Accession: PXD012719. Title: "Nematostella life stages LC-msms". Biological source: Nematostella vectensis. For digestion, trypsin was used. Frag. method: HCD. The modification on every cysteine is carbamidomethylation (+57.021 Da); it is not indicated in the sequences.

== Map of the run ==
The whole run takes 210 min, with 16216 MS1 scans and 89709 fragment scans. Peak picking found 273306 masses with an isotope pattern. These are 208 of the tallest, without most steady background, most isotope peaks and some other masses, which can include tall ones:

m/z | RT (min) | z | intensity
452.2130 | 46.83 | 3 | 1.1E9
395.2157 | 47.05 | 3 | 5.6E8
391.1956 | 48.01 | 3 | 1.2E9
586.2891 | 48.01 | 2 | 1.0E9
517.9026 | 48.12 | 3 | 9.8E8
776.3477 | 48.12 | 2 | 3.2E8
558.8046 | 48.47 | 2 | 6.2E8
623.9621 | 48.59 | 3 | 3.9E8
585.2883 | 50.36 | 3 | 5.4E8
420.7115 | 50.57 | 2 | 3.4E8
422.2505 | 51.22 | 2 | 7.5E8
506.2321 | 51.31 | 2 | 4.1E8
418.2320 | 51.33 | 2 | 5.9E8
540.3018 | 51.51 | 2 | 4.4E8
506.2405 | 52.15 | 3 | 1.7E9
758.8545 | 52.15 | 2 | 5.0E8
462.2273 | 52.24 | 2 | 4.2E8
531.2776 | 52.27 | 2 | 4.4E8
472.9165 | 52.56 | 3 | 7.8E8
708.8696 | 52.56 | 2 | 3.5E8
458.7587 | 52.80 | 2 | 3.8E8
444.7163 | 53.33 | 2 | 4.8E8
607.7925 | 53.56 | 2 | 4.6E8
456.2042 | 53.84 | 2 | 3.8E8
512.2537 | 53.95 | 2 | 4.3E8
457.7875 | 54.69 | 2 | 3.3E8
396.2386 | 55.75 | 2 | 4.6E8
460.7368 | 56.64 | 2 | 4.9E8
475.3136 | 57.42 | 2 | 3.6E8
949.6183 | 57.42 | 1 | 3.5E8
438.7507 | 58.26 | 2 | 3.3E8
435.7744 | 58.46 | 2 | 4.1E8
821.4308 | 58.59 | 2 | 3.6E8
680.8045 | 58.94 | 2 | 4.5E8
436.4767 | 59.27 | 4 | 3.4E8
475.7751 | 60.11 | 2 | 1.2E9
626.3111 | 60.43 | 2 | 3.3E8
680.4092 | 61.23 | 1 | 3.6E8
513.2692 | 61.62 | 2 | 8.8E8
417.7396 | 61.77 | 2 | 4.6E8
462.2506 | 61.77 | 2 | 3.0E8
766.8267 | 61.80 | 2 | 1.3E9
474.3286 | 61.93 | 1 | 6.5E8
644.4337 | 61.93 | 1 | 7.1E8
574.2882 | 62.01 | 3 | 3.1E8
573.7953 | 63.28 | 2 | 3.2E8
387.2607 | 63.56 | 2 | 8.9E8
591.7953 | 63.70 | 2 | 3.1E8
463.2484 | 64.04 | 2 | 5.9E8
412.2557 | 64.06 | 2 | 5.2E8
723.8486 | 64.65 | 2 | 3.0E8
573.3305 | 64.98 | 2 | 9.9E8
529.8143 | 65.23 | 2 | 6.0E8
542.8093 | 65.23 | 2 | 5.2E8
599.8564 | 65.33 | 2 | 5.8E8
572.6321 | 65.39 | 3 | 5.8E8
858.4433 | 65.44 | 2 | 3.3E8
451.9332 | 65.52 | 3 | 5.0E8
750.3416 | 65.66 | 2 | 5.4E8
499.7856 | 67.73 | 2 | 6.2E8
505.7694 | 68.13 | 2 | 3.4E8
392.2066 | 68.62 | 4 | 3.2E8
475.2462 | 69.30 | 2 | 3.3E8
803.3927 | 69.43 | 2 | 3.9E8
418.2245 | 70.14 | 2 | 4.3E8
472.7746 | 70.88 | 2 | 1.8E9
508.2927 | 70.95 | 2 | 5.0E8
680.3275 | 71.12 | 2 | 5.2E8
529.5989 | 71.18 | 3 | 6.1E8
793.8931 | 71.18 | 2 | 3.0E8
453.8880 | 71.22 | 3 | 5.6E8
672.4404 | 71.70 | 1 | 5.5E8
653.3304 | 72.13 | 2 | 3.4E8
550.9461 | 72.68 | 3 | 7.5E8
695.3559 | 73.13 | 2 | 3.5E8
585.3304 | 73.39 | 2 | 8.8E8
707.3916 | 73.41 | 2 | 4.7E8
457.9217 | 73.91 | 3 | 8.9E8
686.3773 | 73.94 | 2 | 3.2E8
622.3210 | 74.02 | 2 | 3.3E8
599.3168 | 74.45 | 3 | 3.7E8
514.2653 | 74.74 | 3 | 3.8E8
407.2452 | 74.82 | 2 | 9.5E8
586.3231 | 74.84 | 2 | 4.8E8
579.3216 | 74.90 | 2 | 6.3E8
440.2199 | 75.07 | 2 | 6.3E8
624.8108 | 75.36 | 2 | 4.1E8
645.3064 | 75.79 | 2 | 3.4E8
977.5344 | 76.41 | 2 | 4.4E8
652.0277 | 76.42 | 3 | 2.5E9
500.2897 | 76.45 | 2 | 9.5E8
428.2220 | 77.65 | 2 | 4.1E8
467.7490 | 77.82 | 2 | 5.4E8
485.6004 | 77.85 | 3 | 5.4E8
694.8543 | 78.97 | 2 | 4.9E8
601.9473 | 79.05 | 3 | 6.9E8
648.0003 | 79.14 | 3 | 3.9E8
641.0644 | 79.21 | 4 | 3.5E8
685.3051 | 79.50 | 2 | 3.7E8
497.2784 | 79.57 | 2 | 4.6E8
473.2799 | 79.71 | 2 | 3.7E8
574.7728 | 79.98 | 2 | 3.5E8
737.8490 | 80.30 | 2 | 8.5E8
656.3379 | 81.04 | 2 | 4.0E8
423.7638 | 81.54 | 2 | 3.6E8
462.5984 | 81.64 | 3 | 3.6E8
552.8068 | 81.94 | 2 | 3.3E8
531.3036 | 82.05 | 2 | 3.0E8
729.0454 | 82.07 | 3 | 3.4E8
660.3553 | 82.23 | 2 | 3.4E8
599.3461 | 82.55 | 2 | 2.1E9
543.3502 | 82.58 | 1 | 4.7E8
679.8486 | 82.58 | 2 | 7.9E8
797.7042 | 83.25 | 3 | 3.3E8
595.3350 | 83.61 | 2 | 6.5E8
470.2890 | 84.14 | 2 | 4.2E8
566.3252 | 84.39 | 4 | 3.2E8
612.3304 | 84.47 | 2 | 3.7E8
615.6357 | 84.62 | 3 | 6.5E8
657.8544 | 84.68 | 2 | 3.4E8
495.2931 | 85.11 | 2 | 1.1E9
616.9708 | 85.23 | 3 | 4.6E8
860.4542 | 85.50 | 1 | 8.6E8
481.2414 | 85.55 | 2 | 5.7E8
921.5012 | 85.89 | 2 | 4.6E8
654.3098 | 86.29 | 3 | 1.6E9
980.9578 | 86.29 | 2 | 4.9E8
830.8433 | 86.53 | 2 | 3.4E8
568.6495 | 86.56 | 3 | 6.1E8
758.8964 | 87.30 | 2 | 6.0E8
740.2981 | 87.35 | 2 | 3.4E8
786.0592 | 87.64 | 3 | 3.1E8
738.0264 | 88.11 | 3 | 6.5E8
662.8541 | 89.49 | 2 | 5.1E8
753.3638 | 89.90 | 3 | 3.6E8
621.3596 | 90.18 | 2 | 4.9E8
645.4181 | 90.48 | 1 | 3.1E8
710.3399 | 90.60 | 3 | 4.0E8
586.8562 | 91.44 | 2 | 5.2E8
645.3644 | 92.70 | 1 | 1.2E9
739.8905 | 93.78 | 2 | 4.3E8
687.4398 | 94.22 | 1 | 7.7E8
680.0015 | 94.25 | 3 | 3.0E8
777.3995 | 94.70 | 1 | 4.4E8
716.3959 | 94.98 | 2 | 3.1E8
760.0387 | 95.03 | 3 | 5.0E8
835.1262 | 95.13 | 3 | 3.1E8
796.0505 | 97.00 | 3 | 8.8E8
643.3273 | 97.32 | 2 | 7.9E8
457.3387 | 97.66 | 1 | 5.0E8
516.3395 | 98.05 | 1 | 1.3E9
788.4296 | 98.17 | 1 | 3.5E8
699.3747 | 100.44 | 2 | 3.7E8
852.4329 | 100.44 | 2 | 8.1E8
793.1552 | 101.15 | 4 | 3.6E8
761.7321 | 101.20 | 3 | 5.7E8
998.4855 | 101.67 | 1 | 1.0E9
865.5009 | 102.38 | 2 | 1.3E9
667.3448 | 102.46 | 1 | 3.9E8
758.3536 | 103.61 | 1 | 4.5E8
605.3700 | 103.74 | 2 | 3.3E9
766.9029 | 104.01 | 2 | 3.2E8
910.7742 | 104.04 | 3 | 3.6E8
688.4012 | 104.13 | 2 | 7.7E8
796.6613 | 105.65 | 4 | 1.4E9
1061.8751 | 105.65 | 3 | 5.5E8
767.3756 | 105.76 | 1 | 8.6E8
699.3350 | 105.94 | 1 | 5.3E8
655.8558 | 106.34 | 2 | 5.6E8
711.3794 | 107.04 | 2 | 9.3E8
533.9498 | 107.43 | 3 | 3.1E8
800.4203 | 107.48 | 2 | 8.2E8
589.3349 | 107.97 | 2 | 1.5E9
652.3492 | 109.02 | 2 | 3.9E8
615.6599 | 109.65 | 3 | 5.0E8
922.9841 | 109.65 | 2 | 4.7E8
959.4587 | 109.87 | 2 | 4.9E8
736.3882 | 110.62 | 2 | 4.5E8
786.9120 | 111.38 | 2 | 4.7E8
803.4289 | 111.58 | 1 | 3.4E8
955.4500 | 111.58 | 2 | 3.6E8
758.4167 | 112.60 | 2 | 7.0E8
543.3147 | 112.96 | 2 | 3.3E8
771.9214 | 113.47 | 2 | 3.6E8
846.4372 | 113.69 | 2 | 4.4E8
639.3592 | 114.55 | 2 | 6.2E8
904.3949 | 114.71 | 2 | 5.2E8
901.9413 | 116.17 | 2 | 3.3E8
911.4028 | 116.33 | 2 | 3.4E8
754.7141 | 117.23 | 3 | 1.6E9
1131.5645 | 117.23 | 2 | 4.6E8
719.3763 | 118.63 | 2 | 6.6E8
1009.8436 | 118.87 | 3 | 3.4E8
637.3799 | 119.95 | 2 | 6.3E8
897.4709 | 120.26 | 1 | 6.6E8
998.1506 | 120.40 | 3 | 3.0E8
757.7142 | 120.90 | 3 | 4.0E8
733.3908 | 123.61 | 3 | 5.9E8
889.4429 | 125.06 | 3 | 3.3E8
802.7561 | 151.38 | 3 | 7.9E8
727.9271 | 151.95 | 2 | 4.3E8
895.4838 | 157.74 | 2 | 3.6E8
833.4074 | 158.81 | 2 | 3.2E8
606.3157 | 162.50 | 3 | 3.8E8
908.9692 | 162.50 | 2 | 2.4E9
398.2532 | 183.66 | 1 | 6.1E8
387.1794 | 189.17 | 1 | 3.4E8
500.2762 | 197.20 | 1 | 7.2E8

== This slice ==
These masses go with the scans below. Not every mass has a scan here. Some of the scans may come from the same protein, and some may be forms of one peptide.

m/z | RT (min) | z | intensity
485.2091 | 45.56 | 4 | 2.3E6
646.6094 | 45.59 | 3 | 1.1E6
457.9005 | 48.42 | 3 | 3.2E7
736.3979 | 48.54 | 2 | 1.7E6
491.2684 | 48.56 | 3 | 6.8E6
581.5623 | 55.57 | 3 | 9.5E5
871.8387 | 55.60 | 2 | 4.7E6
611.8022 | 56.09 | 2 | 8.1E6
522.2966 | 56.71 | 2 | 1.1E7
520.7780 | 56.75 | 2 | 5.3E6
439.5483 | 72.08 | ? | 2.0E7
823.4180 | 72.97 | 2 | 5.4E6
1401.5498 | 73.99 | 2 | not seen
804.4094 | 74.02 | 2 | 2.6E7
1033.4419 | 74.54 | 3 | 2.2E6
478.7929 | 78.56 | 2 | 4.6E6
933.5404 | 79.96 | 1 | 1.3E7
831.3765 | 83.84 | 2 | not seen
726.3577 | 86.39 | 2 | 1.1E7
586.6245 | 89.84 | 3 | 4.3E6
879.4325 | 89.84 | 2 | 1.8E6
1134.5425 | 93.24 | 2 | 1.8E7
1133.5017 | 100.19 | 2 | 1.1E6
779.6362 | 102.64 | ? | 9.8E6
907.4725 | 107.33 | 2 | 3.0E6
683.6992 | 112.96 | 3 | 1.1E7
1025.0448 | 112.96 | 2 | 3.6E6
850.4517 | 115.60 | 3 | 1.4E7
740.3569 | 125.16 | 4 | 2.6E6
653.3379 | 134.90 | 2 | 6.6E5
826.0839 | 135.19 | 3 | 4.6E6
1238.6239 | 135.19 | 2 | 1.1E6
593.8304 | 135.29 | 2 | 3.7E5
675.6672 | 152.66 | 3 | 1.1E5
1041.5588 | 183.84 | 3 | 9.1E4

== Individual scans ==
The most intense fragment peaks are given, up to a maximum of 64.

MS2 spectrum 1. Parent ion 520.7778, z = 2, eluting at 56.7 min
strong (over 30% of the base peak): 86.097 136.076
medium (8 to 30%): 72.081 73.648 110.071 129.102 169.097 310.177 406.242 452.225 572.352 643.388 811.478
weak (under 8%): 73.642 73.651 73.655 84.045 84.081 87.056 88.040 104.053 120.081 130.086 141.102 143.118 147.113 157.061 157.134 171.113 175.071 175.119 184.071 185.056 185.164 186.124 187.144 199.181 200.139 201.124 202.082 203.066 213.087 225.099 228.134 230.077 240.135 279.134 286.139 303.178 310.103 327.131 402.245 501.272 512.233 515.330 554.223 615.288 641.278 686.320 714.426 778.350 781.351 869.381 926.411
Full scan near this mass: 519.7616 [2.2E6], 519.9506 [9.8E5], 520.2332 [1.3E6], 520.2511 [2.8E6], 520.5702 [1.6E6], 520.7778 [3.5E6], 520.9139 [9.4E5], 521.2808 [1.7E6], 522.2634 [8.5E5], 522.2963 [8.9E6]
Matches:
- NDPAAGLVAGR: near certain
Protein: Laminin subunit beta-1 (NEMVEDRAFT_v1g187372, A7S9X8)
Ion assignments:
72.081,Imm-V
86.097,Imm-L/I
87.056,a1
88.040,Imm-D
141.102,int PA-CO
143.118,int GL-CO
169.097,int PA
171.113,int GL
175.119,y1
202.082,a2
213.087,int DP
228.134,int VAG
230.077,b2
240.135,int PAA
303.178,y3
310.103,b3-NH3
327.131,b3
402.245,y4
406.242,y9++
515.330,y5
572.352,y6
643.388,y7
714.426,y8
811.478,y9

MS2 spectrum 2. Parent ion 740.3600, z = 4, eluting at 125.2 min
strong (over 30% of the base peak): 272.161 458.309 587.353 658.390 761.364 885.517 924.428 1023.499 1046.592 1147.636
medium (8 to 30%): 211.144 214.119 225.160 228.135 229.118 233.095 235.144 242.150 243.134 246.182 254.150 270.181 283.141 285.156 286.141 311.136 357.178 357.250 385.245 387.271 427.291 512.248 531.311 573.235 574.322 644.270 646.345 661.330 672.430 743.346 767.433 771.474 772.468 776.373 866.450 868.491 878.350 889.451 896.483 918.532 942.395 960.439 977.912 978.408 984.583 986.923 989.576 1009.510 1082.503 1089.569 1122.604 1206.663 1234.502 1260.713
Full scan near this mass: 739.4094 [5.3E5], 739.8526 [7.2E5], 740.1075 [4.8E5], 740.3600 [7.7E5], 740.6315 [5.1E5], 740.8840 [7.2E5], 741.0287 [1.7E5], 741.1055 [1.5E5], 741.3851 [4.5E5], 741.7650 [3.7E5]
Matches:
- QAGAFDAVECTHWADGGAGAVNLAEAVLR picked at isotope +2: very likely
- Q(deam)AGAFDAVECTHWADGGAGAVNLAEAVLR picked at isotope +1: long shot
Protein: C-1-tetrahydrofolate synthase, cytoplasmic (NEMVEDRAFT_v1g158170, A7RG51)
Ion assignments, taking the likeliest candidate:
228.135,int GAV
285.156,int AVN
286.141,int DAV
311.136,b4-NH3
387.271,y3
458.309,y4
573.235,b6-NH3
587.353,y5
644.270,b12++
658.390,y6
771.474,y7
868.491,y8-NH3
885.517,y8
942.395,b19-H2O++
977.912,b20-H2O++
978.408,b20-NH3++
984.583,y9
986.923,b20++

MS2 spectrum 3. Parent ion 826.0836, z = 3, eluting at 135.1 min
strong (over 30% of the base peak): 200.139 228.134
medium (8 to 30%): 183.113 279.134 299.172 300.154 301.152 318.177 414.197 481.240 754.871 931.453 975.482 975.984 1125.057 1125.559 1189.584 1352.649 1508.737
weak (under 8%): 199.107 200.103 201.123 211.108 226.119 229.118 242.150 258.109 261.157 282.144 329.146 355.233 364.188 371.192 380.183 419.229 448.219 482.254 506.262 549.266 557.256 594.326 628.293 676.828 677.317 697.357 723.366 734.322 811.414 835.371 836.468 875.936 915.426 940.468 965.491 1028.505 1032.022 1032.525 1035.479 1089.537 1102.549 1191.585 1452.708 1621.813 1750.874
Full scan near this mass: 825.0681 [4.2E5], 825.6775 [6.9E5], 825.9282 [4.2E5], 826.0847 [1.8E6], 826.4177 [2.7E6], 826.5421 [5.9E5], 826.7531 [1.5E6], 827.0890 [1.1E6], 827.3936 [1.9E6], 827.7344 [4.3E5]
Matches:
- NIADLAQEIGVYSHELELYGNK: near certain
Protein: C-1-tetrahydrofolate synthase, cytoplasmic (NEMVEDRAFT_v1g158170, A7RG51)
Ion assignments:
200.103,int AQ
200.139,a2
201.123,int DL-CO
211.108,b2-NH3
228.134,b2
229.118,int DL
258.109,int QE
261.157,y2
282.144,b3-NH3
299.172,b3
300.154,int IAD
301.152,y3-NH3
318.177,y3
329.146,int AQE
371.192,int QEI
414.197,b4
448.219,int LYGN
481.240,y4
594.326,y5
676.828,y11++
723.366,y6
754.871,y13++
811.414,y14++
875.936,y15++
931.453,y16-NH3++
965.491,y8
975.482,y17++
975.984,y17++ M+1
1032.022,y18++
1032.525,y18++ M+1
1089.537,y19++
1102.549,y9
1125.057,y20++
1125.559,y20++ M+1
1189.584,y10
1352.649,y11
1508.737,y13
1621.813,y14
1750.874,y15

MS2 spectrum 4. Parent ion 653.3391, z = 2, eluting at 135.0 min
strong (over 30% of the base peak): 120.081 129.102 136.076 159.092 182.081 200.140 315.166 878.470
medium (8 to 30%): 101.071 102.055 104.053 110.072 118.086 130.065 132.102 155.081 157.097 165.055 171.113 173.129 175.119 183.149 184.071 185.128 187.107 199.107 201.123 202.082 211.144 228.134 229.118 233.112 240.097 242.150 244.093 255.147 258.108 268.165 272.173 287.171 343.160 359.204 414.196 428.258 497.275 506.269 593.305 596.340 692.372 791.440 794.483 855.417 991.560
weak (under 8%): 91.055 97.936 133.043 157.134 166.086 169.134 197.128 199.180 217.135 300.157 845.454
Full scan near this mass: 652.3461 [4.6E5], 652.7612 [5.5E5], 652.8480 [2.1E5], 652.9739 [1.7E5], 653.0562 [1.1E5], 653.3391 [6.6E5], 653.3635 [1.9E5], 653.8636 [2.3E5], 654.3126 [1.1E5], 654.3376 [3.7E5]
Against scan 3, the neutral mass is about 1170.57 Da lighter. The peaks in common include scan 3's b2 and b4. Shifted by that mass: that scan's y11 to 182.081 (y1 here).
Matches:
- NIADLAQEIGVY: toss-up
Protein: C-1-tetrahydrofolate synthase, cytoplasmic (NEMVEDRAFT_v1g158170, A7RG51), if the peptide is right
Ion assignments:
101.071,Imm-Q
102.055,Imm-E
136.076,Imm-Y
182.081,y1
200.140,a2
228.134,b2
414.196,b4
855.417,b8

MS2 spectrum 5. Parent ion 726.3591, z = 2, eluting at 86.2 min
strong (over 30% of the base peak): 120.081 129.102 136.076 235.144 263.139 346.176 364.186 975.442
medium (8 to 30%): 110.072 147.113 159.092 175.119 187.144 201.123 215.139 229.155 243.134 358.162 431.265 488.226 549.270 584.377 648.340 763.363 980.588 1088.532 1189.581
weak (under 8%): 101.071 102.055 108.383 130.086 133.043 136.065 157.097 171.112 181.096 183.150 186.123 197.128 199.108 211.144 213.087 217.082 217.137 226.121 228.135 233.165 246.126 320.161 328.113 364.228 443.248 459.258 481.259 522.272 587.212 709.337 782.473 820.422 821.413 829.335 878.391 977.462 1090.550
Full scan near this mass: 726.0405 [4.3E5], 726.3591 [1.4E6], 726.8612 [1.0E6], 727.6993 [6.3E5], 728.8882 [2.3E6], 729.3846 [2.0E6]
Matches:
- YVTLPDDVCLEK: near certain
Protein: Laminin subunit beta-1 (NEMVEDRAFT_v1g187372, A7S9X8)
Ion assignments:
102.055,Imm-E
129.102,y1-H2O
130.086,y1-NH3
133.043,Imm-C(cam)
136.076,Imm-Y
147.113,y1
183.150,int LP-CO
187.144,int TL-CO
197.128,int TL-H2O
201.123,int VT
211.144,int LP
213.087,int PD
215.139,int TL
235.144,a2
243.134,int LE
263.139,b2
328.113,int PDD
346.176,b3-H2O
364.186,b3
459.258,b4-H2O
488.226,y8++
549.270,y4
587.212,int PDDVC
648.340,y5
763.363,y6
878.391,y7
975.442,y8
1088.532,y9
1189.581,y10

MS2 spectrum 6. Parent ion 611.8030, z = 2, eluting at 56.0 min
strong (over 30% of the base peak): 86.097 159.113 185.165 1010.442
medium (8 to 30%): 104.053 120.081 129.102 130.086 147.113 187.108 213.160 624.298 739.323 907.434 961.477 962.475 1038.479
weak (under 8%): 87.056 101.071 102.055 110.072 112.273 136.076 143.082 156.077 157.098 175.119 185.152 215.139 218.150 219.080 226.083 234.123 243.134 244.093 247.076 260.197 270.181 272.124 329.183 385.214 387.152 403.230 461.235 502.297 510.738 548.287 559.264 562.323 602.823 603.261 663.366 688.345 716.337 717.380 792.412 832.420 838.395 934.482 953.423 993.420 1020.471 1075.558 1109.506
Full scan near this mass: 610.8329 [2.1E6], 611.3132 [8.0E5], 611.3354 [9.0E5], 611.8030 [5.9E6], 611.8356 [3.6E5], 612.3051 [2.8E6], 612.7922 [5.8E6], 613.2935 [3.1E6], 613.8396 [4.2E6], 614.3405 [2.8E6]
Matches:
- LVGDVDYNEAK: near certain
Protein: C-1-tetrahydrofolate synthase, cytoplasmic (NEMVEDRAFT_v1g158170, A7RG51)
Ion assignments:
86.097,Imm-L/I
87.056,Imm-N
102.055,Imm-E
129.102,y1-H2O
130.086,y1-NH3
136.076,Imm-Y
147.113,y1
157.098,int VG
185.165,a2
213.160,b2
218.150,y2
226.083,int NE-H2O
244.093,int NE
270.181,b3
272.124,int VGD
329.183,y3-H2O
387.152,int GDVD
461.235,y4
624.298,y5
739.323,y6
838.395,y7
953.423,y8
993.420,y9-NH3
1010.442,y9
1109.506,y10

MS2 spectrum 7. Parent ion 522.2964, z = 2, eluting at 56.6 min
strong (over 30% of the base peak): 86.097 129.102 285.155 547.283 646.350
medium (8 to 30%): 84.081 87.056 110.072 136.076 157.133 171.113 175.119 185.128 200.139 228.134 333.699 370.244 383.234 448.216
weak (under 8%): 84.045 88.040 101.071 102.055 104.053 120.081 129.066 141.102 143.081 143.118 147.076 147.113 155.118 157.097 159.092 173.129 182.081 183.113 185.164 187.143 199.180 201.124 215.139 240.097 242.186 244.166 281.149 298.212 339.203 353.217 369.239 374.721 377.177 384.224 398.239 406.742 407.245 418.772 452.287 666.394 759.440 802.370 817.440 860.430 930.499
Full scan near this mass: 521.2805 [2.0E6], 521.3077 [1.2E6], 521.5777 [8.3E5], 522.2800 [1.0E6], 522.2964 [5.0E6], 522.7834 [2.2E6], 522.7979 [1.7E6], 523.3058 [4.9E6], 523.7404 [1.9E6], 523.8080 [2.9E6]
Matches:
- LGNIVVASDR: near certain
Protein: C-1-tetrahydrofolate synthase, cytoplasmic (NEMVEDRAFT_v1g158170, A7RG51)
Ion assignments:
86.097,Imm-L/I
87.056,Imm-N
88.040,Imm-D
143.118,a2
171.113,b2
175.119,y1
200.139,int NI-CO
228.134,int NI
285.155,b3
370.244,a4
377.177,y3
384.224,int GNIV
398.239,b4
448.216,y4
547.283,y5
646.350,y6
759.440,y7
930.499,y9

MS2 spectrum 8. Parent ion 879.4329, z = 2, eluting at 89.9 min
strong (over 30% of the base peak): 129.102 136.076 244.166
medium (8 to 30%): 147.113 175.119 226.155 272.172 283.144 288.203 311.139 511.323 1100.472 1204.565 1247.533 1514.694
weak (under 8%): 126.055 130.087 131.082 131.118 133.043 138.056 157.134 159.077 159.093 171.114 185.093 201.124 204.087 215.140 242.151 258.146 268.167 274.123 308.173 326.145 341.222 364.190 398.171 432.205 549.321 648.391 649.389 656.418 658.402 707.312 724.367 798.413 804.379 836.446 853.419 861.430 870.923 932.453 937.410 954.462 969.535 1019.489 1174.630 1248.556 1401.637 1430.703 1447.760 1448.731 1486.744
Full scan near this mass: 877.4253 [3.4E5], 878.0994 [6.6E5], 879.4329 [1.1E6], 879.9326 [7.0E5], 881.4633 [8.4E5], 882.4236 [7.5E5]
Matches:
- YFSADCDKIFPGIPK: near certain
Protein: Laminin subunit beta-1 (NEMVEDRAFT_v1g187372, A7S9X8)
Ion assignments:
129.102,y1-H2O
130.087,y1-NH3
131.082,int SA-CO
133.043,Imm-C(cam)
136.076,Imm-Y
147.113,y1
159.077,int SA
171.114,int GI
226.155,y2-H2O
244.166,y2
268.167,int PGI
283.144,a2
311.139,b2
398.171,b3
511.323,y5
724.367,y13++
870.923,prec-NH3++
1100.472,b9
1174.630,y10
1247.533,b10
1430.703,y13-NH3
1514.694,b13

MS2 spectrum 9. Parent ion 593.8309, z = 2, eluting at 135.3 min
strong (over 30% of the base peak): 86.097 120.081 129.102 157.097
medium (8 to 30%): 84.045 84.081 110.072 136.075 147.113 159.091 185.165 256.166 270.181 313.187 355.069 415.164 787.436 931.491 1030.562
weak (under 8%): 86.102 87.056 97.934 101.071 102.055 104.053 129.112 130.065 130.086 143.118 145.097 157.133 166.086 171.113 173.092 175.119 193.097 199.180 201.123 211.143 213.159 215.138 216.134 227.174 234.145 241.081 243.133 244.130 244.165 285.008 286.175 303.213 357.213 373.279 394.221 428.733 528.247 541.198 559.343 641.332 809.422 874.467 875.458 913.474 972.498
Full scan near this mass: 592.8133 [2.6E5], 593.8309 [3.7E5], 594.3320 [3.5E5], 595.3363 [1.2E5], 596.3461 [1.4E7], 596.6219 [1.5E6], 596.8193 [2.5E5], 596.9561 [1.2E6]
Matches:
- (carb)-IVGSPMADLLK: very likely
Protein: C-1-tetrahydrofolate synthase, cytoplasmic (NEMVEDRAFT_v1g158170, A7RG51)
Ion assignments:
84.081,Imm-K-NH3
86.097,Imm-L/I
104.053,Imm-M
129.102,a1
130.086,y1-NH3
147.113,y1
157.097,b1
199.180,int LL-CO
227.174,int LL
244.130,int VGS
256.166,b2
313.187,b3
373.279,y3
394.221,y7++
415.164,int PMAD
428.733,y8-H2O++
528.247,int PMADL
559.343,y5
641.332,int PMADLL
787.436,y7
874.467,y8
913.474,y9-H2O
931.491,y9
1030.562,y10

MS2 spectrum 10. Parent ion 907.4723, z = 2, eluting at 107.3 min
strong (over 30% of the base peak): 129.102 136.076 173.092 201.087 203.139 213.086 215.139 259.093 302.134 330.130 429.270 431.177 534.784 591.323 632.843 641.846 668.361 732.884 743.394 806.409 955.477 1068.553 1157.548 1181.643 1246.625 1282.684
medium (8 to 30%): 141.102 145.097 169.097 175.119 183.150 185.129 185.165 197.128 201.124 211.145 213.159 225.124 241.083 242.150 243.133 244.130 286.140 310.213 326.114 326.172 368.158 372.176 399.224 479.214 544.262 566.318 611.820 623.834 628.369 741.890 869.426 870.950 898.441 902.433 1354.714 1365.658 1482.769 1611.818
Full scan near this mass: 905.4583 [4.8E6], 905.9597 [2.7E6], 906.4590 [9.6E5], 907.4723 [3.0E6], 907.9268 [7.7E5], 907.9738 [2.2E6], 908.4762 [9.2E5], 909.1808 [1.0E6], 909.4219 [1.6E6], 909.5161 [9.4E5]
Matches:
- LGIDKTDPDLLTAEEIA: near certain
Protein: C-1-tetrahydrofolate synthase, cytoplasmic (NEMVEDRAFT_v1g158170, A7RG51)
Ion assignments:
145.097,int TA-CO
173.092,int TA
185.129,y2-H2O
197.128,int LT-H2O
201.087,int AE
203.139,y2
213.086,int DP
215.139,int LT
225.124,int EI-H2O
241.083,int EE-H2O
243.133,int EI
244.130,int DK
259.093,int EE
286.140,int GID
302.134,int TAE
326.172,int PDL
330.130,int AEE
372.176,int EEI
399.224,b4
431.177,int TAEE
534.784,b10++
591.323,b11++
628.369,b6
632.843,b12-H2O++
641.846,b12++
668.361,b13-H2O++
732.884,b14-H2O++
741.890,b14++
743.394,b7
806.409,b15++
955.477,b9
1068.553,b10
1181.643,b11
1282.684,b12
1482.769,b14
1611.818,b15

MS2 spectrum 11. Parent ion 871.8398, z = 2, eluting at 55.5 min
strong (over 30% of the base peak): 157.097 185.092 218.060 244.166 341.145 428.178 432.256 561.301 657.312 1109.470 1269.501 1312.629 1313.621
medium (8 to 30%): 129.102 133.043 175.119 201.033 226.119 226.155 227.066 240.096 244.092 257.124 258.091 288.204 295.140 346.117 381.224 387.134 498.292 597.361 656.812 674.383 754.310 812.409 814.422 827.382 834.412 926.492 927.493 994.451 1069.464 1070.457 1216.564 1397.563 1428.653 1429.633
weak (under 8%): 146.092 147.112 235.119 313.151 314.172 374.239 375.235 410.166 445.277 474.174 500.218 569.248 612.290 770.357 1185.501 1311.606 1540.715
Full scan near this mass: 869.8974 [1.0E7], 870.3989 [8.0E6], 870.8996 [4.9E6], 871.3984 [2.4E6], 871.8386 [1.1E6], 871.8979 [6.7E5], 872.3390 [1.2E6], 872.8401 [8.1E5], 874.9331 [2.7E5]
Matches:
- GCQQCDCCIEGSLR: near certain
Protein: Laminin subunit beta-1 (NEMVEDRAFT_v1g187372, A7S9X8)
Ion assignments:
133.043,Imm-C(cam)
175.119,y1
218.060,b2
288.204,y2
346.117,b3
375.235,y3
432.256,y4
474.174,b4
561.301,y5
674.383,y6
754.310,y12-H2O++
834.412,y7
994.451,y8
1109.470,y9
1269.501,y10
1397.563,y11

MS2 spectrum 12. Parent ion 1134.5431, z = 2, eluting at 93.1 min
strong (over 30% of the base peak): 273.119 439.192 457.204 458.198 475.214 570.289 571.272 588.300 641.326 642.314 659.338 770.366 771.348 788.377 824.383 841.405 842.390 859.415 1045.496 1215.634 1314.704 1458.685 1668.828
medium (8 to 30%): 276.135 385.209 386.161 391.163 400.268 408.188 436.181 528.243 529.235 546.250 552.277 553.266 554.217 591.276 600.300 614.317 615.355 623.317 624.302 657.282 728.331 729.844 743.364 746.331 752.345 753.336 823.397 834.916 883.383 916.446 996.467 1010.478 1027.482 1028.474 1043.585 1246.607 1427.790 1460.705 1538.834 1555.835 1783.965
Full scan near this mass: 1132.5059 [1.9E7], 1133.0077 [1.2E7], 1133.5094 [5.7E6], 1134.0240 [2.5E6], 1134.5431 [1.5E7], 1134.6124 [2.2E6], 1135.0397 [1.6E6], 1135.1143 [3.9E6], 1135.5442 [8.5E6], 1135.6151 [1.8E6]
Matches:
- TGNYYPLPDHLIYESEEAR picked at isotope +1: very likely
Protein: Laminin subunit beta-1 (NEMVEDRAFT_v1g187372, A7S9X8)
Ion assignments:
273.119,b3
408.188,a4
436.181,b4
591.276,y5
729.844,y12++
834.916,y14++
883.383,y7
916.446,y15++
996.467,y8
1246.607,y10
1458.685,y12
1668.828,y14

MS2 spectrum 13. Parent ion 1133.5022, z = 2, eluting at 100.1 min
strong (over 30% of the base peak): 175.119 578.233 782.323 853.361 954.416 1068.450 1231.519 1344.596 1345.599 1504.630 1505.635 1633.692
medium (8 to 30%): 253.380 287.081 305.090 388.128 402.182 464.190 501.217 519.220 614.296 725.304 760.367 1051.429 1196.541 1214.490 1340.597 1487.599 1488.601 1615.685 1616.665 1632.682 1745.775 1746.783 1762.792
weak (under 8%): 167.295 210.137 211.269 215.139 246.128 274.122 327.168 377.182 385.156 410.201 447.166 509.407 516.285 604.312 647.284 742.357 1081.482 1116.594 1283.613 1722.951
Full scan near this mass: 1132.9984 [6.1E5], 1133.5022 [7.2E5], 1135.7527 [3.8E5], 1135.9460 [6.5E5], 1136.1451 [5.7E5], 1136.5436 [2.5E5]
Matches:
- LTGSCLQCLYNTAGFNCER picked at isotope +2: near certain
Protein: Laminin subunit beta-1 (NEMVEDRAFT_v1g187372, A7S9X8)
Ion assignments:
175.119,y1
215.139,b2
246.128,int CL-CO
274.122,int CL
287.081,int GSC-H2O
305.090,int GSC
377.182,int TAGF
402.182,int CLQ
447.166,y3-NH3
464.190,y3
501.217,b5-H2O
519.220,b5
578.233,y4
614.296,b6-H2O
725.304,y5
742.357,b7-H2O
760.367,b7
782.323,y6
853.361,y7
954.416,y8
1051.429,y9-NH3
1068.450,y9
1196.541,b10
1214.490,y10-NH3
1231.519,y10
1344.596,y11
1345.599,y11 M+1
1487.599,y12-NH3
1488.601,y12-NH3 M+1
1504.630,y12
1505.635,y12 M+1
1632.682,y13
1633.692,y13 M+1
1745.775,y14
1746.783,y14 M+1

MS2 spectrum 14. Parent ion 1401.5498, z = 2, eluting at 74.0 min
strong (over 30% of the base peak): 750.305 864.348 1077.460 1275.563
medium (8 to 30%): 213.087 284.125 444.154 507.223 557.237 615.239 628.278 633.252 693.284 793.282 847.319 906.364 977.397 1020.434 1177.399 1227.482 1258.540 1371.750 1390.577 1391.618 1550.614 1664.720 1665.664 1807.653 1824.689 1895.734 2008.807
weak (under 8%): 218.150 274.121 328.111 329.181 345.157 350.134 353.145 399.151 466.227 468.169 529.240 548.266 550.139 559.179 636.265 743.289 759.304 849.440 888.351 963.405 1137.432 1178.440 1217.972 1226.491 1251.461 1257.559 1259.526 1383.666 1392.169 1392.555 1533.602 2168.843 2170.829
Matches:
- FSDPDACIACNCDPTGGVNGGECEAK picked at isotope +1: near certain
Protein: Laminin subunit beta-1 (NEMVEDRAFT_v1g187372, A7S9X8)
Ion assignments:
213.087,int DP
218.150,y2
274.121,int CI
284.125,int PDA
328.111,int DPD
329.181,y3-H2O
345.157,int ACI
350.134,b3
399.151,int DPDA
444.154,int PDAC
507.223,y4
550.139,int CNCD
557.237,int PDACI
615.239,b6-H2O
628.278,int PDACIA
633.252,b6
636.265,y5
693.284,y6
750.305,y7
793.282,b7
847.319,y8-NH3
864.348,y8
888.351,b8-H2O
906.364,b8
963.405,y9
977.397,b9
1020.434,y10
1077.460,y11
1137.432,b10
1217.972,y23-NH3++
1226.491,y23++
1251.461,b11
1257.559,y13-H2O
1258.540,y13-NH3
1275.563,y13
1390.577,y14
1533.602,y15-NH3
1550.614,y15
1807.653,y17-NH3
1824.689,y17
1895.734,y18
2008.807,y19
2168.843,y20

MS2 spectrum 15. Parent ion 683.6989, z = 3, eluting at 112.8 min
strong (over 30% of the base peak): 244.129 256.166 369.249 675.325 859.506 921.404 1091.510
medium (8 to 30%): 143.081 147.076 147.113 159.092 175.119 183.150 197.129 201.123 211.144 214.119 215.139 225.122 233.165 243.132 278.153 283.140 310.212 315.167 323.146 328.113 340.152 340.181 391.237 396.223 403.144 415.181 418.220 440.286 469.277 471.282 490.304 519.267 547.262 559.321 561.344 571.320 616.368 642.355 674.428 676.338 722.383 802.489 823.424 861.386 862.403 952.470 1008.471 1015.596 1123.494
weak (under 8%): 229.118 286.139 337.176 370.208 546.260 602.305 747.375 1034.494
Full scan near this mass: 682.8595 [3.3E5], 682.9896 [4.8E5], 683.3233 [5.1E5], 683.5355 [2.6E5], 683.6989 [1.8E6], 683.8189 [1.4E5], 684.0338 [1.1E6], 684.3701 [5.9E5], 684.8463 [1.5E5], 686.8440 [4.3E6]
Matches:
- HGQPVTADDLGVGGALAVLMK: near certain
Protein: C-1-tetrahydrofolate synthase, cytoplasmic (NEMVEDRAFT_v1g158170, A7RG51)
Ion assignments:
147.113,y1
214.119,int GVG
256.166,int ALA
278.153,y2
283.140,int GQP
286.139,int DLG
323.146,b3
337.176,b7-H2O++
391.237,y3
403.144,int TADD
415.181,int ADDL
471.282,y10-NH3++
490.304,y4
519.267,b5
546.260,b11++
561.344,y5
602.305,b6-H2O
674.428,y6
802.489,y8
859.506,y9
921.404,b9
1015.596,y11
1034.494,b10
1091.510,b11

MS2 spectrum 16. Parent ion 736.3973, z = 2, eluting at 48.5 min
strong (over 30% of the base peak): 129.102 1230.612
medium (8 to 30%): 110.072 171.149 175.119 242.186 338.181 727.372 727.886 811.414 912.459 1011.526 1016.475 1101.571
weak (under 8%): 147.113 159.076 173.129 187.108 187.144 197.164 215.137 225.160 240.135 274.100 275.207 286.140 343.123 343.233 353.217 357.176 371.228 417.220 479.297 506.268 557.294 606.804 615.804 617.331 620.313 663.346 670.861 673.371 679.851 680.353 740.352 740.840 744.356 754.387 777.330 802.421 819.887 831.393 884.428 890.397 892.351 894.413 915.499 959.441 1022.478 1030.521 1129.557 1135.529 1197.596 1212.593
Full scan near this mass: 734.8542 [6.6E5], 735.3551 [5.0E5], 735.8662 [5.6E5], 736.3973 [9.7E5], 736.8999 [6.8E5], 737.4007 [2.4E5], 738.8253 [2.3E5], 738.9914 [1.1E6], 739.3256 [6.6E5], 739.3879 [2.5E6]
Matches:
- KITIGQSPTEQNR: near certain
Protein: C-1-tetrahydrofolate synthase, cytoplasmic (NEMVEDRAFT_v1g158170, A7RG51)
Ion assignments:
175.119,y1
225.160,b2-NH3
242.186,b2
286.140,int SPT
343.233,b3
417.220,y3
606.804,y11-H2O++
615.804,y11++
663.346,y12-H2O++
727.886,prec-NH3++
744.356,y6
831.393,y7
1016.475,y9
1129.557,y10
1212.593,y11-H2O
1230.612,y11

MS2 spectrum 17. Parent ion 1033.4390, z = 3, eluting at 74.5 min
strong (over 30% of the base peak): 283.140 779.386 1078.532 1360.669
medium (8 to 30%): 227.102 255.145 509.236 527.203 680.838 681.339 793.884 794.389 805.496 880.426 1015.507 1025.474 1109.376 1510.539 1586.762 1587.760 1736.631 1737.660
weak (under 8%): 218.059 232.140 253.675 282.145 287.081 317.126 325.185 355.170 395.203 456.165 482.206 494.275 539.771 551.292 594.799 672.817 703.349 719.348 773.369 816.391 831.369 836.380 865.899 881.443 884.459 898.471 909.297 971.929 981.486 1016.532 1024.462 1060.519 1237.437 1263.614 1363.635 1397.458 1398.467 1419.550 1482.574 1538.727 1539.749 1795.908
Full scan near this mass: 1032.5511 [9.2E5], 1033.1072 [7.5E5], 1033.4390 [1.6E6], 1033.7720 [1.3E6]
Matches:
- GSCSCYGHAEQCLPEPGQPTTPGMVYGR picked at isotope +2: near certain
Protein: Laminin subunit beta-1 (NEMVEDRAFT_v1g187372, A7S9X8)
Ion assignments:
227.102,int PE
232.140,y2
283.140,int PGQ
287.081,b3-H2O
395.203,y3
494.275,y4
509.236,int PEPGQ
539.771,y10++
594.799,y11-H2O++
680.838,y13++
681.339,y13++ M+1
779.386,y7
793.884,y15++
794.389,y15++ M+1
880.426,y8
909.297,b8
981.486,y9
1060.519,y10-H2O
1078.532,y10
1109.376,b10
1237.437,b11
1263.614,y12
1360.669,y13
1397.458,b12
1398.467,b12 M+1
1510.539,b13
1586.762,y15
1587.760,y15 M+1
1736.631,b15

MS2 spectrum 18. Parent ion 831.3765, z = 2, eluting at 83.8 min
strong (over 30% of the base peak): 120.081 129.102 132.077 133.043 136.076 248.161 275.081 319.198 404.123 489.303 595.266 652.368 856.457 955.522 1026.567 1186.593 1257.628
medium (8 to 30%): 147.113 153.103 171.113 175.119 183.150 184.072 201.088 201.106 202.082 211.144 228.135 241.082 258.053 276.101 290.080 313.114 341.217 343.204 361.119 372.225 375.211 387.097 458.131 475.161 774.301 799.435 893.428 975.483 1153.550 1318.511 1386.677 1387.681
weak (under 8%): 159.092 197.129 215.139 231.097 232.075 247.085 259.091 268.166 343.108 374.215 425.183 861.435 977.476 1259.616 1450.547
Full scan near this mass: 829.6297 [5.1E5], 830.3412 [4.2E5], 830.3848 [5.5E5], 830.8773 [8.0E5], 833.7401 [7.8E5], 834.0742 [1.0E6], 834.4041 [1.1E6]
Matches:
- NCEACAVGFYGIATK picked at isotope +1: near certain
Protein: Laminin subunit beta-1 (NEMVEDRAFT_v1g187372, A7S9X8)
Ion assignments:
120.081,Imm-F
129.102,y1-H2O
133.043,Imm-C(cam)
136.076,Imm-Y
147.113,y1
171.113,int AV
201.088,int EA
228.135,int AVG
232.075,int AC
247.085,a2
248.161,y2
258.053,b2-NH3
275.081,b2
290.080,int CE
319.198,y3
343.108,int CEA-H2O
361.119,int CEA
387.097,b3-NH3
404.123,b3
425.183,int GFYG
458.131,b4-NH3
475.161,b4
489.303,y5
652.368,y6
799.435,y7
856.457,y8
955.522,y9
1026.567,y10
1186.593,y11
1257.628,y12
1386.677,y13
1387.681,y13 M+1

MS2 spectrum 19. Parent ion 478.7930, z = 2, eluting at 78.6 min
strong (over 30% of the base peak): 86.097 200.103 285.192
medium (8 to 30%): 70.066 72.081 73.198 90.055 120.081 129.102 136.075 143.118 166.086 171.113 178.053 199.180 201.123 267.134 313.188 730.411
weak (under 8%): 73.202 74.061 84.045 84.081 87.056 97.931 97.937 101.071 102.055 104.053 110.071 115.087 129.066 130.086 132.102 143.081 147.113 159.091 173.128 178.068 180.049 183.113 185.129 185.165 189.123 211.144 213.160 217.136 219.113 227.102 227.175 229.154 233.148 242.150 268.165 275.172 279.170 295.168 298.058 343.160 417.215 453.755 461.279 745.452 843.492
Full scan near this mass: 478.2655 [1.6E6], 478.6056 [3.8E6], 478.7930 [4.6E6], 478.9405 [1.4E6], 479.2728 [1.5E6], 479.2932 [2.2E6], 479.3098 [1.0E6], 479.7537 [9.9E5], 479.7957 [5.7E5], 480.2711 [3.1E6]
Matches:
- LLNDLLQK: toss-up
Protein: Laminin subunit beta-1 (NEMVEDRAFT_v1g187372, A7S9X8), if the peptide is right
Ion assignments:
84.045,Imm-Q-NH3
84.081,Imm-K-NH3
86.097,Imm-L/I
87.056,Imm-N
101.071,Imm-Q
129.102,y1-H2O
130.086,y1-NH3
147.113,y1
199.180,a2
227.175,b2
275.172,y2
343.160,int LND
730.411,y6
843.492,y7

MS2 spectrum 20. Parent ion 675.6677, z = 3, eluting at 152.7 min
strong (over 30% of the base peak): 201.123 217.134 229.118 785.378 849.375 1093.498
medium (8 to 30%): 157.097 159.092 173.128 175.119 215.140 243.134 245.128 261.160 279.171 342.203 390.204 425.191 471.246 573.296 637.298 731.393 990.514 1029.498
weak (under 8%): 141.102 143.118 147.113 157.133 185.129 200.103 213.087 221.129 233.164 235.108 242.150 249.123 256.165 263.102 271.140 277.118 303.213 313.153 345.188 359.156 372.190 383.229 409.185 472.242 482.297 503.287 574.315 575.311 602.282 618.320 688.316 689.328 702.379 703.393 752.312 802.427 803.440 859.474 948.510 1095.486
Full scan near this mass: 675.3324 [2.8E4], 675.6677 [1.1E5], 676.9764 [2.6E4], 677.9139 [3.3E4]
Matches:
- DILEFLAQPFPDIDM(ox)SR picked at isotope +2: near certain
Protein: Laminin subunit beta-1 (NEMVEDRAFT_v1g187372, A7S9X8)
Ion assignments:
157.133,int LA-CO
175.119,y1
185.129,int LA
200.103,int AQ
201.123,a2
213.087,int PD
215.140,int LE-CO
229.118,b2
233.164,int FL-CO
243.134,int LE
245.128,y2-NH3
249.123,int EF-CO
261.160,int FL
277.118,int EF
342.203,b3
345.188,y3-CH4SO
372.190,int LEF-H2O
390.204,int LEF
409.185,y3
425.191,y7++
471.246,b4
503.287,int ILEF
573.296,y5-CH4SO
602.282,y10-H2O++
618.320,b5
637.298,y5
731.393,b6
752.312,y6
785.378,y7-CH4SO
802.427,b7
849.375,y7
1029.498,y9-CH4SO
1093.498,y9

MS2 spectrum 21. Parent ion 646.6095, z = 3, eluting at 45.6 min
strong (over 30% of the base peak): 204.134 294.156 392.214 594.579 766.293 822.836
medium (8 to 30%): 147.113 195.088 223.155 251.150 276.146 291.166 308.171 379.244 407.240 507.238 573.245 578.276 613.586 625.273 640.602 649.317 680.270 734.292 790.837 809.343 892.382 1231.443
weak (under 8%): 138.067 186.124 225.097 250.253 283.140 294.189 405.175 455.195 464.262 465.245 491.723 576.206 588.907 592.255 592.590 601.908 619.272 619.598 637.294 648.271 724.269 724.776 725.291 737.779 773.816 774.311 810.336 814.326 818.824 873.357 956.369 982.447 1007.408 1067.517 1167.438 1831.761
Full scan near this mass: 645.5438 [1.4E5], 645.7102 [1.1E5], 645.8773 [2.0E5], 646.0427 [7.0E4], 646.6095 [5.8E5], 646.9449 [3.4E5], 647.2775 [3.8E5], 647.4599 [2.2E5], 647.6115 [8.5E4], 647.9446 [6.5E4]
Matches:
- VGHIGDKCDM(ox)CAADTSGK: near certain
Protein: Laminin subunit beta-1 (NEMVEDRAFT_v1g187372, A7S9X8)
Ion assignments:
147.113,y1
186.124,y2-H2O
195.088,int GH
204.134,y2
223.155,int HI-CO
251.150,int HI
276.146,b3-H2O
291.166,y3
294.156,b3
308.171,int GHI
379.244,a4
392.214,y4
405.175,y8++
407.240,b4
464.262,b5
491.723,b9++
507.238,y5
578.276,y6
594.579,y16+++
613.586,y17+++
625.273,prec-CH4SO+++
640.602,prec-H2O+++
648.271,y12-CH4SO++
649.317,y7
680.270,y12++
734.292,y14-CH4SO++
737.779,y13++
766.293,y14++
773.816,b14++
774.311,b14++ M+1
790.837,y15-CH4SO++
809.343,y8
814.326,y15-NH3++
822.836,y15++
892.382,y9-CH4SO
956.369,y9
982.447,b9
1007.408,y10-CH4SO
1167.438,y11-CH4SO
1231.443,y11

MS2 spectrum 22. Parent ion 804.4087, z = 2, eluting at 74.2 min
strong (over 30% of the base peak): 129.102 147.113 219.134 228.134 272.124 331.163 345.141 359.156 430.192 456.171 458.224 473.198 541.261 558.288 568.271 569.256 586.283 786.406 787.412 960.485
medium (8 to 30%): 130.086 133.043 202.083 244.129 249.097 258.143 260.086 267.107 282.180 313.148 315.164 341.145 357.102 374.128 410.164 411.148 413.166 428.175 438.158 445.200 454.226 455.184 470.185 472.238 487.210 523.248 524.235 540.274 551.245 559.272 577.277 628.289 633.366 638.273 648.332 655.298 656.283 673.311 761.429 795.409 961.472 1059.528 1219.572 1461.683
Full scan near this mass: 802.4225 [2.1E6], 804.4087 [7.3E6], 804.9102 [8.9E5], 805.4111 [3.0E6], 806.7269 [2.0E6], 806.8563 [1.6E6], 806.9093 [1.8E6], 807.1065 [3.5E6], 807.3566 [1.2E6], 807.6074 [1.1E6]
Matches:
- RYVTLPDDVCLEK: very likely
Protein: Laminin subunit beta-1 (NEMVEDRAFT_v1g187372, A7S9X8)
Ion assignments:
129.102,y1-H2O
130.086,y1-NH3
133.043,Imm-C(cam)
147.113,y1
258.143,y2-H2O
472.238,b8-NH3++
586.283,y10-H2O++
633.366,b5
648.332,y5
795.409,prec-H2O++
960.485,b8
1059.528,b9
1219.572,b10
1461.683,b12

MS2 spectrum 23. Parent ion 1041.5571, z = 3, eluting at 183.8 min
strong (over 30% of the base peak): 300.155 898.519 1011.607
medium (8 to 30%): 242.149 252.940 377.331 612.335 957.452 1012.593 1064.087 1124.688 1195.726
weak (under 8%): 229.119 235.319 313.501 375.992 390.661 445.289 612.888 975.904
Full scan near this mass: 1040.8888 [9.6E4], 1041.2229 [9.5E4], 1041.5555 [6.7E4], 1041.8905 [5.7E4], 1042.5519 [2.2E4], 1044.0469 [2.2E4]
Matches:
- DAIQLAEDDIVESQGILDALLPLLDALEK picked at isotope +2: toss-up
Protein: Laminin subunit beta-1 (NEMVEDRAFT_v1g187372, A7S9X8), if the peptide is right
Ion assignments:
229.119,int DI
242.149,int IQ
300.155,b3
612.335,b6
898.519,y8
1011.607,y9
1124.688,y10
1195.726,y11

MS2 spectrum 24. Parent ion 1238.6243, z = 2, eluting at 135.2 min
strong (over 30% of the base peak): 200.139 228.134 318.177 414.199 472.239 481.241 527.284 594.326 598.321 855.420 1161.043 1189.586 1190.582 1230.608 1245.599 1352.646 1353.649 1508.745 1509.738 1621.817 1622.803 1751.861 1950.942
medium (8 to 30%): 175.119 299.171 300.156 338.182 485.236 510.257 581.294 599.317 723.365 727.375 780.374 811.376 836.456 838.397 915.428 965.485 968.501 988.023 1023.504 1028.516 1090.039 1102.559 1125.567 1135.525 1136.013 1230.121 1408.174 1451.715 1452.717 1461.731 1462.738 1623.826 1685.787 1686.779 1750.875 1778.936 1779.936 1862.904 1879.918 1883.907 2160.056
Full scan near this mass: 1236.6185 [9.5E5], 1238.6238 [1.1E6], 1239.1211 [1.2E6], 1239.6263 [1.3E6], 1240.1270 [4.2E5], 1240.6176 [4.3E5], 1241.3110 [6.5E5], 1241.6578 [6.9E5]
The same neutral mass as scan 3, at another charge and at about the same time. Shared peaks include that scan's y6, y8, y9, y10, y11, y13, y14 and y15.
Matches:
- NIADLAQEIGVYSHELELYGNK: near certain
Protein: C-1-tetrahydrofolate synthase, cytoplasmic (NEMVEDRAFT_v1g158170, A7RG51)
Ion assignments:
200.139,a2
228.134,b2
299.171,b3
300.156,int IAD
318.177,y3
414.199,b4
481.241,y4
510.257,b5-NH3
527.284,b5
581.294,b6-NH3
594.326,y5
598.321,b6
723.365,y6
836.456,y7
838.397,b8-NH3
855.420,b8
965.485,y8
968.501,b9
1023.504,y18-NH3++
1102.559,y9
1189.586,y10
1190.582,y10 M+1
1230.121,prec-NH3++
1352.646,y11
1353.649,y11 M+1
1451.715,y12
1452.717,y12 M+1
1508.745,y13
1509.738,y13 M+1
1621.817,y14
1622.803,b15-H2O
1750.875,y15
2160.056,y19-H2O

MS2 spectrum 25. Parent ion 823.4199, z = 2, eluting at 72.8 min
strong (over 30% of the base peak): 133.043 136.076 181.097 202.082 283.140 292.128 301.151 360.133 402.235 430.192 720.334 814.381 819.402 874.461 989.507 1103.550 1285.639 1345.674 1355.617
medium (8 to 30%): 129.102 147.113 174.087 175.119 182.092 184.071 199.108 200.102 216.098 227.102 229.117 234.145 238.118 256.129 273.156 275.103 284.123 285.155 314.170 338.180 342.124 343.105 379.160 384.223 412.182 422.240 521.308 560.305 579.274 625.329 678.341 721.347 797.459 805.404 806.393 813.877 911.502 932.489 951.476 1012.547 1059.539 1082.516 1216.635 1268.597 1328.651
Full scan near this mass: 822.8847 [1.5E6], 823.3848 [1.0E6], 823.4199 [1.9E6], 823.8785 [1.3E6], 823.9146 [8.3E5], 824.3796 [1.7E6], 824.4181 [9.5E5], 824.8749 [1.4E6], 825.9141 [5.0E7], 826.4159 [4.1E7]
Matches:
- NSVELNGIVCGTPASK: very likely
Protein: Laminin subunit beta-1 (NEMVEDRAFT_v1g187372, A7S9X8)
Ion assignments:
129.102,y1-H2O
133.043,Imm-C(cam)
147.113,y1
174.087,a2
181.097,int TP-H2O
184.071,b2-H2O
199.108,int TP
202.082,b2
229.117,int VE
234.145,y2
238.118,int GTP-H2O
256.129,int GTP
273.156,a3
283.140,b3-H2O
284.123,b3-NH3
285.155,int LNG
301.151,b3
384.223,y4-H2O
402.235,y4
412.182,b4-H2O
430.192,b4
560.305,y6
720.334,y7
819.402,y8
932.489,y9
989.507,y10
1103.550,y11
1216.635,y12
1328.651,y13-NH3
1345.674,y13
Probable second peptide in the scan: YQSGEMTEAEVFQK [z=2] - b2 292.128, b3 379.160, y3 422.240, y4 521.308, y8 951.476, y9 1082.516, y12 1355.617

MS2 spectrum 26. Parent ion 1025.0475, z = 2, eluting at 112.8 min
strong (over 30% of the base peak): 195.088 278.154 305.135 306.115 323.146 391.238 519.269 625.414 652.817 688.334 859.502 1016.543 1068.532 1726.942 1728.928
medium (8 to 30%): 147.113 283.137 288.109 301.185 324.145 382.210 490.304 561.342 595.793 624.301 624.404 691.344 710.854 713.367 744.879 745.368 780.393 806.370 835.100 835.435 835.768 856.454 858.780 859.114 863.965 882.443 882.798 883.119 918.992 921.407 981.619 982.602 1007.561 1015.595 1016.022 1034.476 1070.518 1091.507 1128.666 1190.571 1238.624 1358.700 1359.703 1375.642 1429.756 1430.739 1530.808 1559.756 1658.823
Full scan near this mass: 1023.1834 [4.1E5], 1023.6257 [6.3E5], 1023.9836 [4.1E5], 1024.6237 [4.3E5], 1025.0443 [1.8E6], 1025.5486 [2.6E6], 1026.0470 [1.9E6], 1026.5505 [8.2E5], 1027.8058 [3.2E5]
The same neutral mass as scan 15, at another charge and at about the same time. Shared peaks include scan 15's b11, y1, y2, y3, y4, y5, y9 and y11.
Matches:
- HGQPVTADDLGVGGALAVLMK: near certain
Protein: C-1-tetrahydrofolate synthase, cytoplasmic (NEMVEDRAFT_v1g158170, A7RG51)
Ion assignments:
147.113,y1
195.088,b2
278.154,y2
283.137,int GQP
305.135,b3-H2O
306.115,b3-NH3
323.146,b3
382.210,int GQPV
391.238,y3
490.304,y4
519.269,b5
561.342,y5
595.793,b12++
624.301,b13++
652.817,b14++
688.334,b15++
691.344,b7
744.879,b16++
780.393,b17++
806.370,b8
859.502,y9
863.965,y18++
918.992,y19-H2O++
921.407,b9
1015.595,y11
1016.022,prec-H2O++
1016.543,prec-NH3++
1034.476,b10
1091.507,b11
1128.666,y12
1190.571,b12
1375.642,b15
1429.756,y15
1530.808,y16
1559.756,b17
1658.823,b18
1726.942,y18

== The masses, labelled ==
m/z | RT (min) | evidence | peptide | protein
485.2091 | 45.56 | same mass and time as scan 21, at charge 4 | VGHIGDKCDM(ox)CAADTSGK | Laminin subunit beta-1 (A7S9X8)
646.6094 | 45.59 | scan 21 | VGHIGDKCDM(ox)CAADTSGK | Laminin subunit beta-1 (A7S9X8)
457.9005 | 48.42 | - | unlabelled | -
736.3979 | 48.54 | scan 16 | KITIGQSPTEQNR | C-1-tetrahydrofolate synthase, cytoplasmic (A7RG51)
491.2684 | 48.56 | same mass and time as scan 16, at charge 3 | KITIGQSPTEQNR | C-1-tetrahydrofolate synthase, cytoplasmic (A7RG51)
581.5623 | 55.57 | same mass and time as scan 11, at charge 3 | GCQQCDCCIEGSLR | Laminin subunit beta-1 (A7S9X8)
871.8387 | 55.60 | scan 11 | GCQQCDCCIEGSLR | Laminin subunit beta-1 (A7S9X8)
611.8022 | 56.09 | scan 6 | LVGDVDYNEAK | C-1-tetrahydrofolate synthase, cytoplasmic (A7RG51)
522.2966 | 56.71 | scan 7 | LGNIVVASDR | C-1-tetrahydrofolate synthase, cytoplasmic (A7RG51)
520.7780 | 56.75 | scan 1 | NDPAAGLVAGR | Laminin subunit beta-1 (A7S9X8)
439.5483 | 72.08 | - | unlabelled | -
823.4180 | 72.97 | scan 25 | NSVELNGIVCGTPASK | Laminin subunit beta-1 (A7S9X8)
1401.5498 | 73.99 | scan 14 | FSDPDACIACNCDPTGGVNGGECEAK picked at isotope +1 | Laminin subunit beta-1 (A7S9X8)
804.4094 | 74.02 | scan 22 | RYVTLPDDVCLEK | Laminin subunit beta-1 (A7S9X8)
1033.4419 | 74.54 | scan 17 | GSCSCYGHAEQCLPEPGQPTTPGMVYGR picked at isotope +2 | Laminin subunit beta-1 (A7S9X8)
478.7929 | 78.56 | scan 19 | LLNDLLQK (only a guess) | Laminin subunit beta-1 (A7S9X8), if the peptide is right
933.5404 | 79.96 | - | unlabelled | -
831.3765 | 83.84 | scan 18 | NCEACAVGFYGIATK picked at isotope +1 | Laminin subunit beta-1 (A7S9X8)
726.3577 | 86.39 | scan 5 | YVTLPDDVCLEK | Laminin subunit beta-1 (A7S9X8)
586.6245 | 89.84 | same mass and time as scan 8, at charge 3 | YFSADCDKIFPGIPK | Laminin subunit beta-1 (A7S9X8)
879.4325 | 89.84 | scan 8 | YFSADCDKIFPGIPK | Laminin subunit beta-1 (A7S9X8)
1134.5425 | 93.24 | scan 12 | TGNYYPLPDHLIYESEEAR picked at isotope +1 | Laminin subunit beta-1 (A7S9X8)
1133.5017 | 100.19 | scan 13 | LTGSCLQCLYNTAGFNCER picked at isotope +2 | Laminin subunit beta-1 (A7S9X8)
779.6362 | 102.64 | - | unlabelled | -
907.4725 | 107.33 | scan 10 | LGIDKTDPDLLTAEEIA | C-1-tetrahydrofolate synthase, cytoplasmic (A7RG51)
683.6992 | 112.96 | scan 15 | HGQPVTADDLGVGGALAVLMK | C-1-tetrahydrofolate synthase, cytoplasmic (A7RG51)
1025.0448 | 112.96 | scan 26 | HGQPVTADDLGVGGALAVLMK | C-1-tetrahydrofolate synthase, cytoplasmic (A7RG51)
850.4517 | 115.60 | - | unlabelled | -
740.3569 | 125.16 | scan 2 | QAGAFDAVECTHWADGGAGAVNLAEAVLR picked at isotope +2 | C-1-tetrahydrofolate synthase, cytoplasmic (A7RG51)
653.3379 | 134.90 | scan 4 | NIADLAQEIGVY (uncertain) | C-1-tetrahydrofolate synthase, cytoplasmic (A7RG51), if the peptide is right
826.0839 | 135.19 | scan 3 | NIADLAQEIGVYSHELELYGNK | C-1-tetrahydrofolate synthase, cytoplasmic (A7RG51)
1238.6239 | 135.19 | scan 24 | NIADLAQEIGVYSHELELYGNK | C-1-tetrahydrofolate synthase, cytoplasmic (A7RG51)
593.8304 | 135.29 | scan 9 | (carb)-IVGSPMADLLK | C-1-tetrahydrofolate synthase, cytoplasmic (A7RG51)
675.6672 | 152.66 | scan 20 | DILEFLAQPFPDIDM(ox)SR picked at isotope +2 | Laminin subunit beta-1 (A7S9X8)
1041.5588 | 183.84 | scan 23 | DAIQLAEDDIVESQGILDALLPLLDALEK picked at isotope +2 (uncertain) | Laminin subunit beta-1 (A7S9X8), if the peptide is right

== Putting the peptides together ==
- Scans 1, 5, 8, 11, 12, 13, 14, 17, 18, 20, 21, 22 and 25: 13 peptides of Laminin subunit beta-1 (NEMVEDRAFT_v1g187372, A7S9X8). These scans cover residues 151-165, 255-282, 374-410, 527-545, 647-659, 877-891, 978-996, 1061-1074, 1136-1153, 1370-1385 and 1478-1494 of its 1759 residues. Scans 19 and 23 may belong here too.
- Scans 2, 3, 6, 7, 9, 10, 15, 16, 24 and 26: 8 peptides of C-1-tetrahydrofolate synthase, cytoplasmic (NEMVEDRAFT_v1g158170, A7RG51). These scans cover residues 177-187, 253-263, 331-352, 501-517, 544-556, 587-617 and 778-806 of its 937 residues. Scan 4 may belong here too.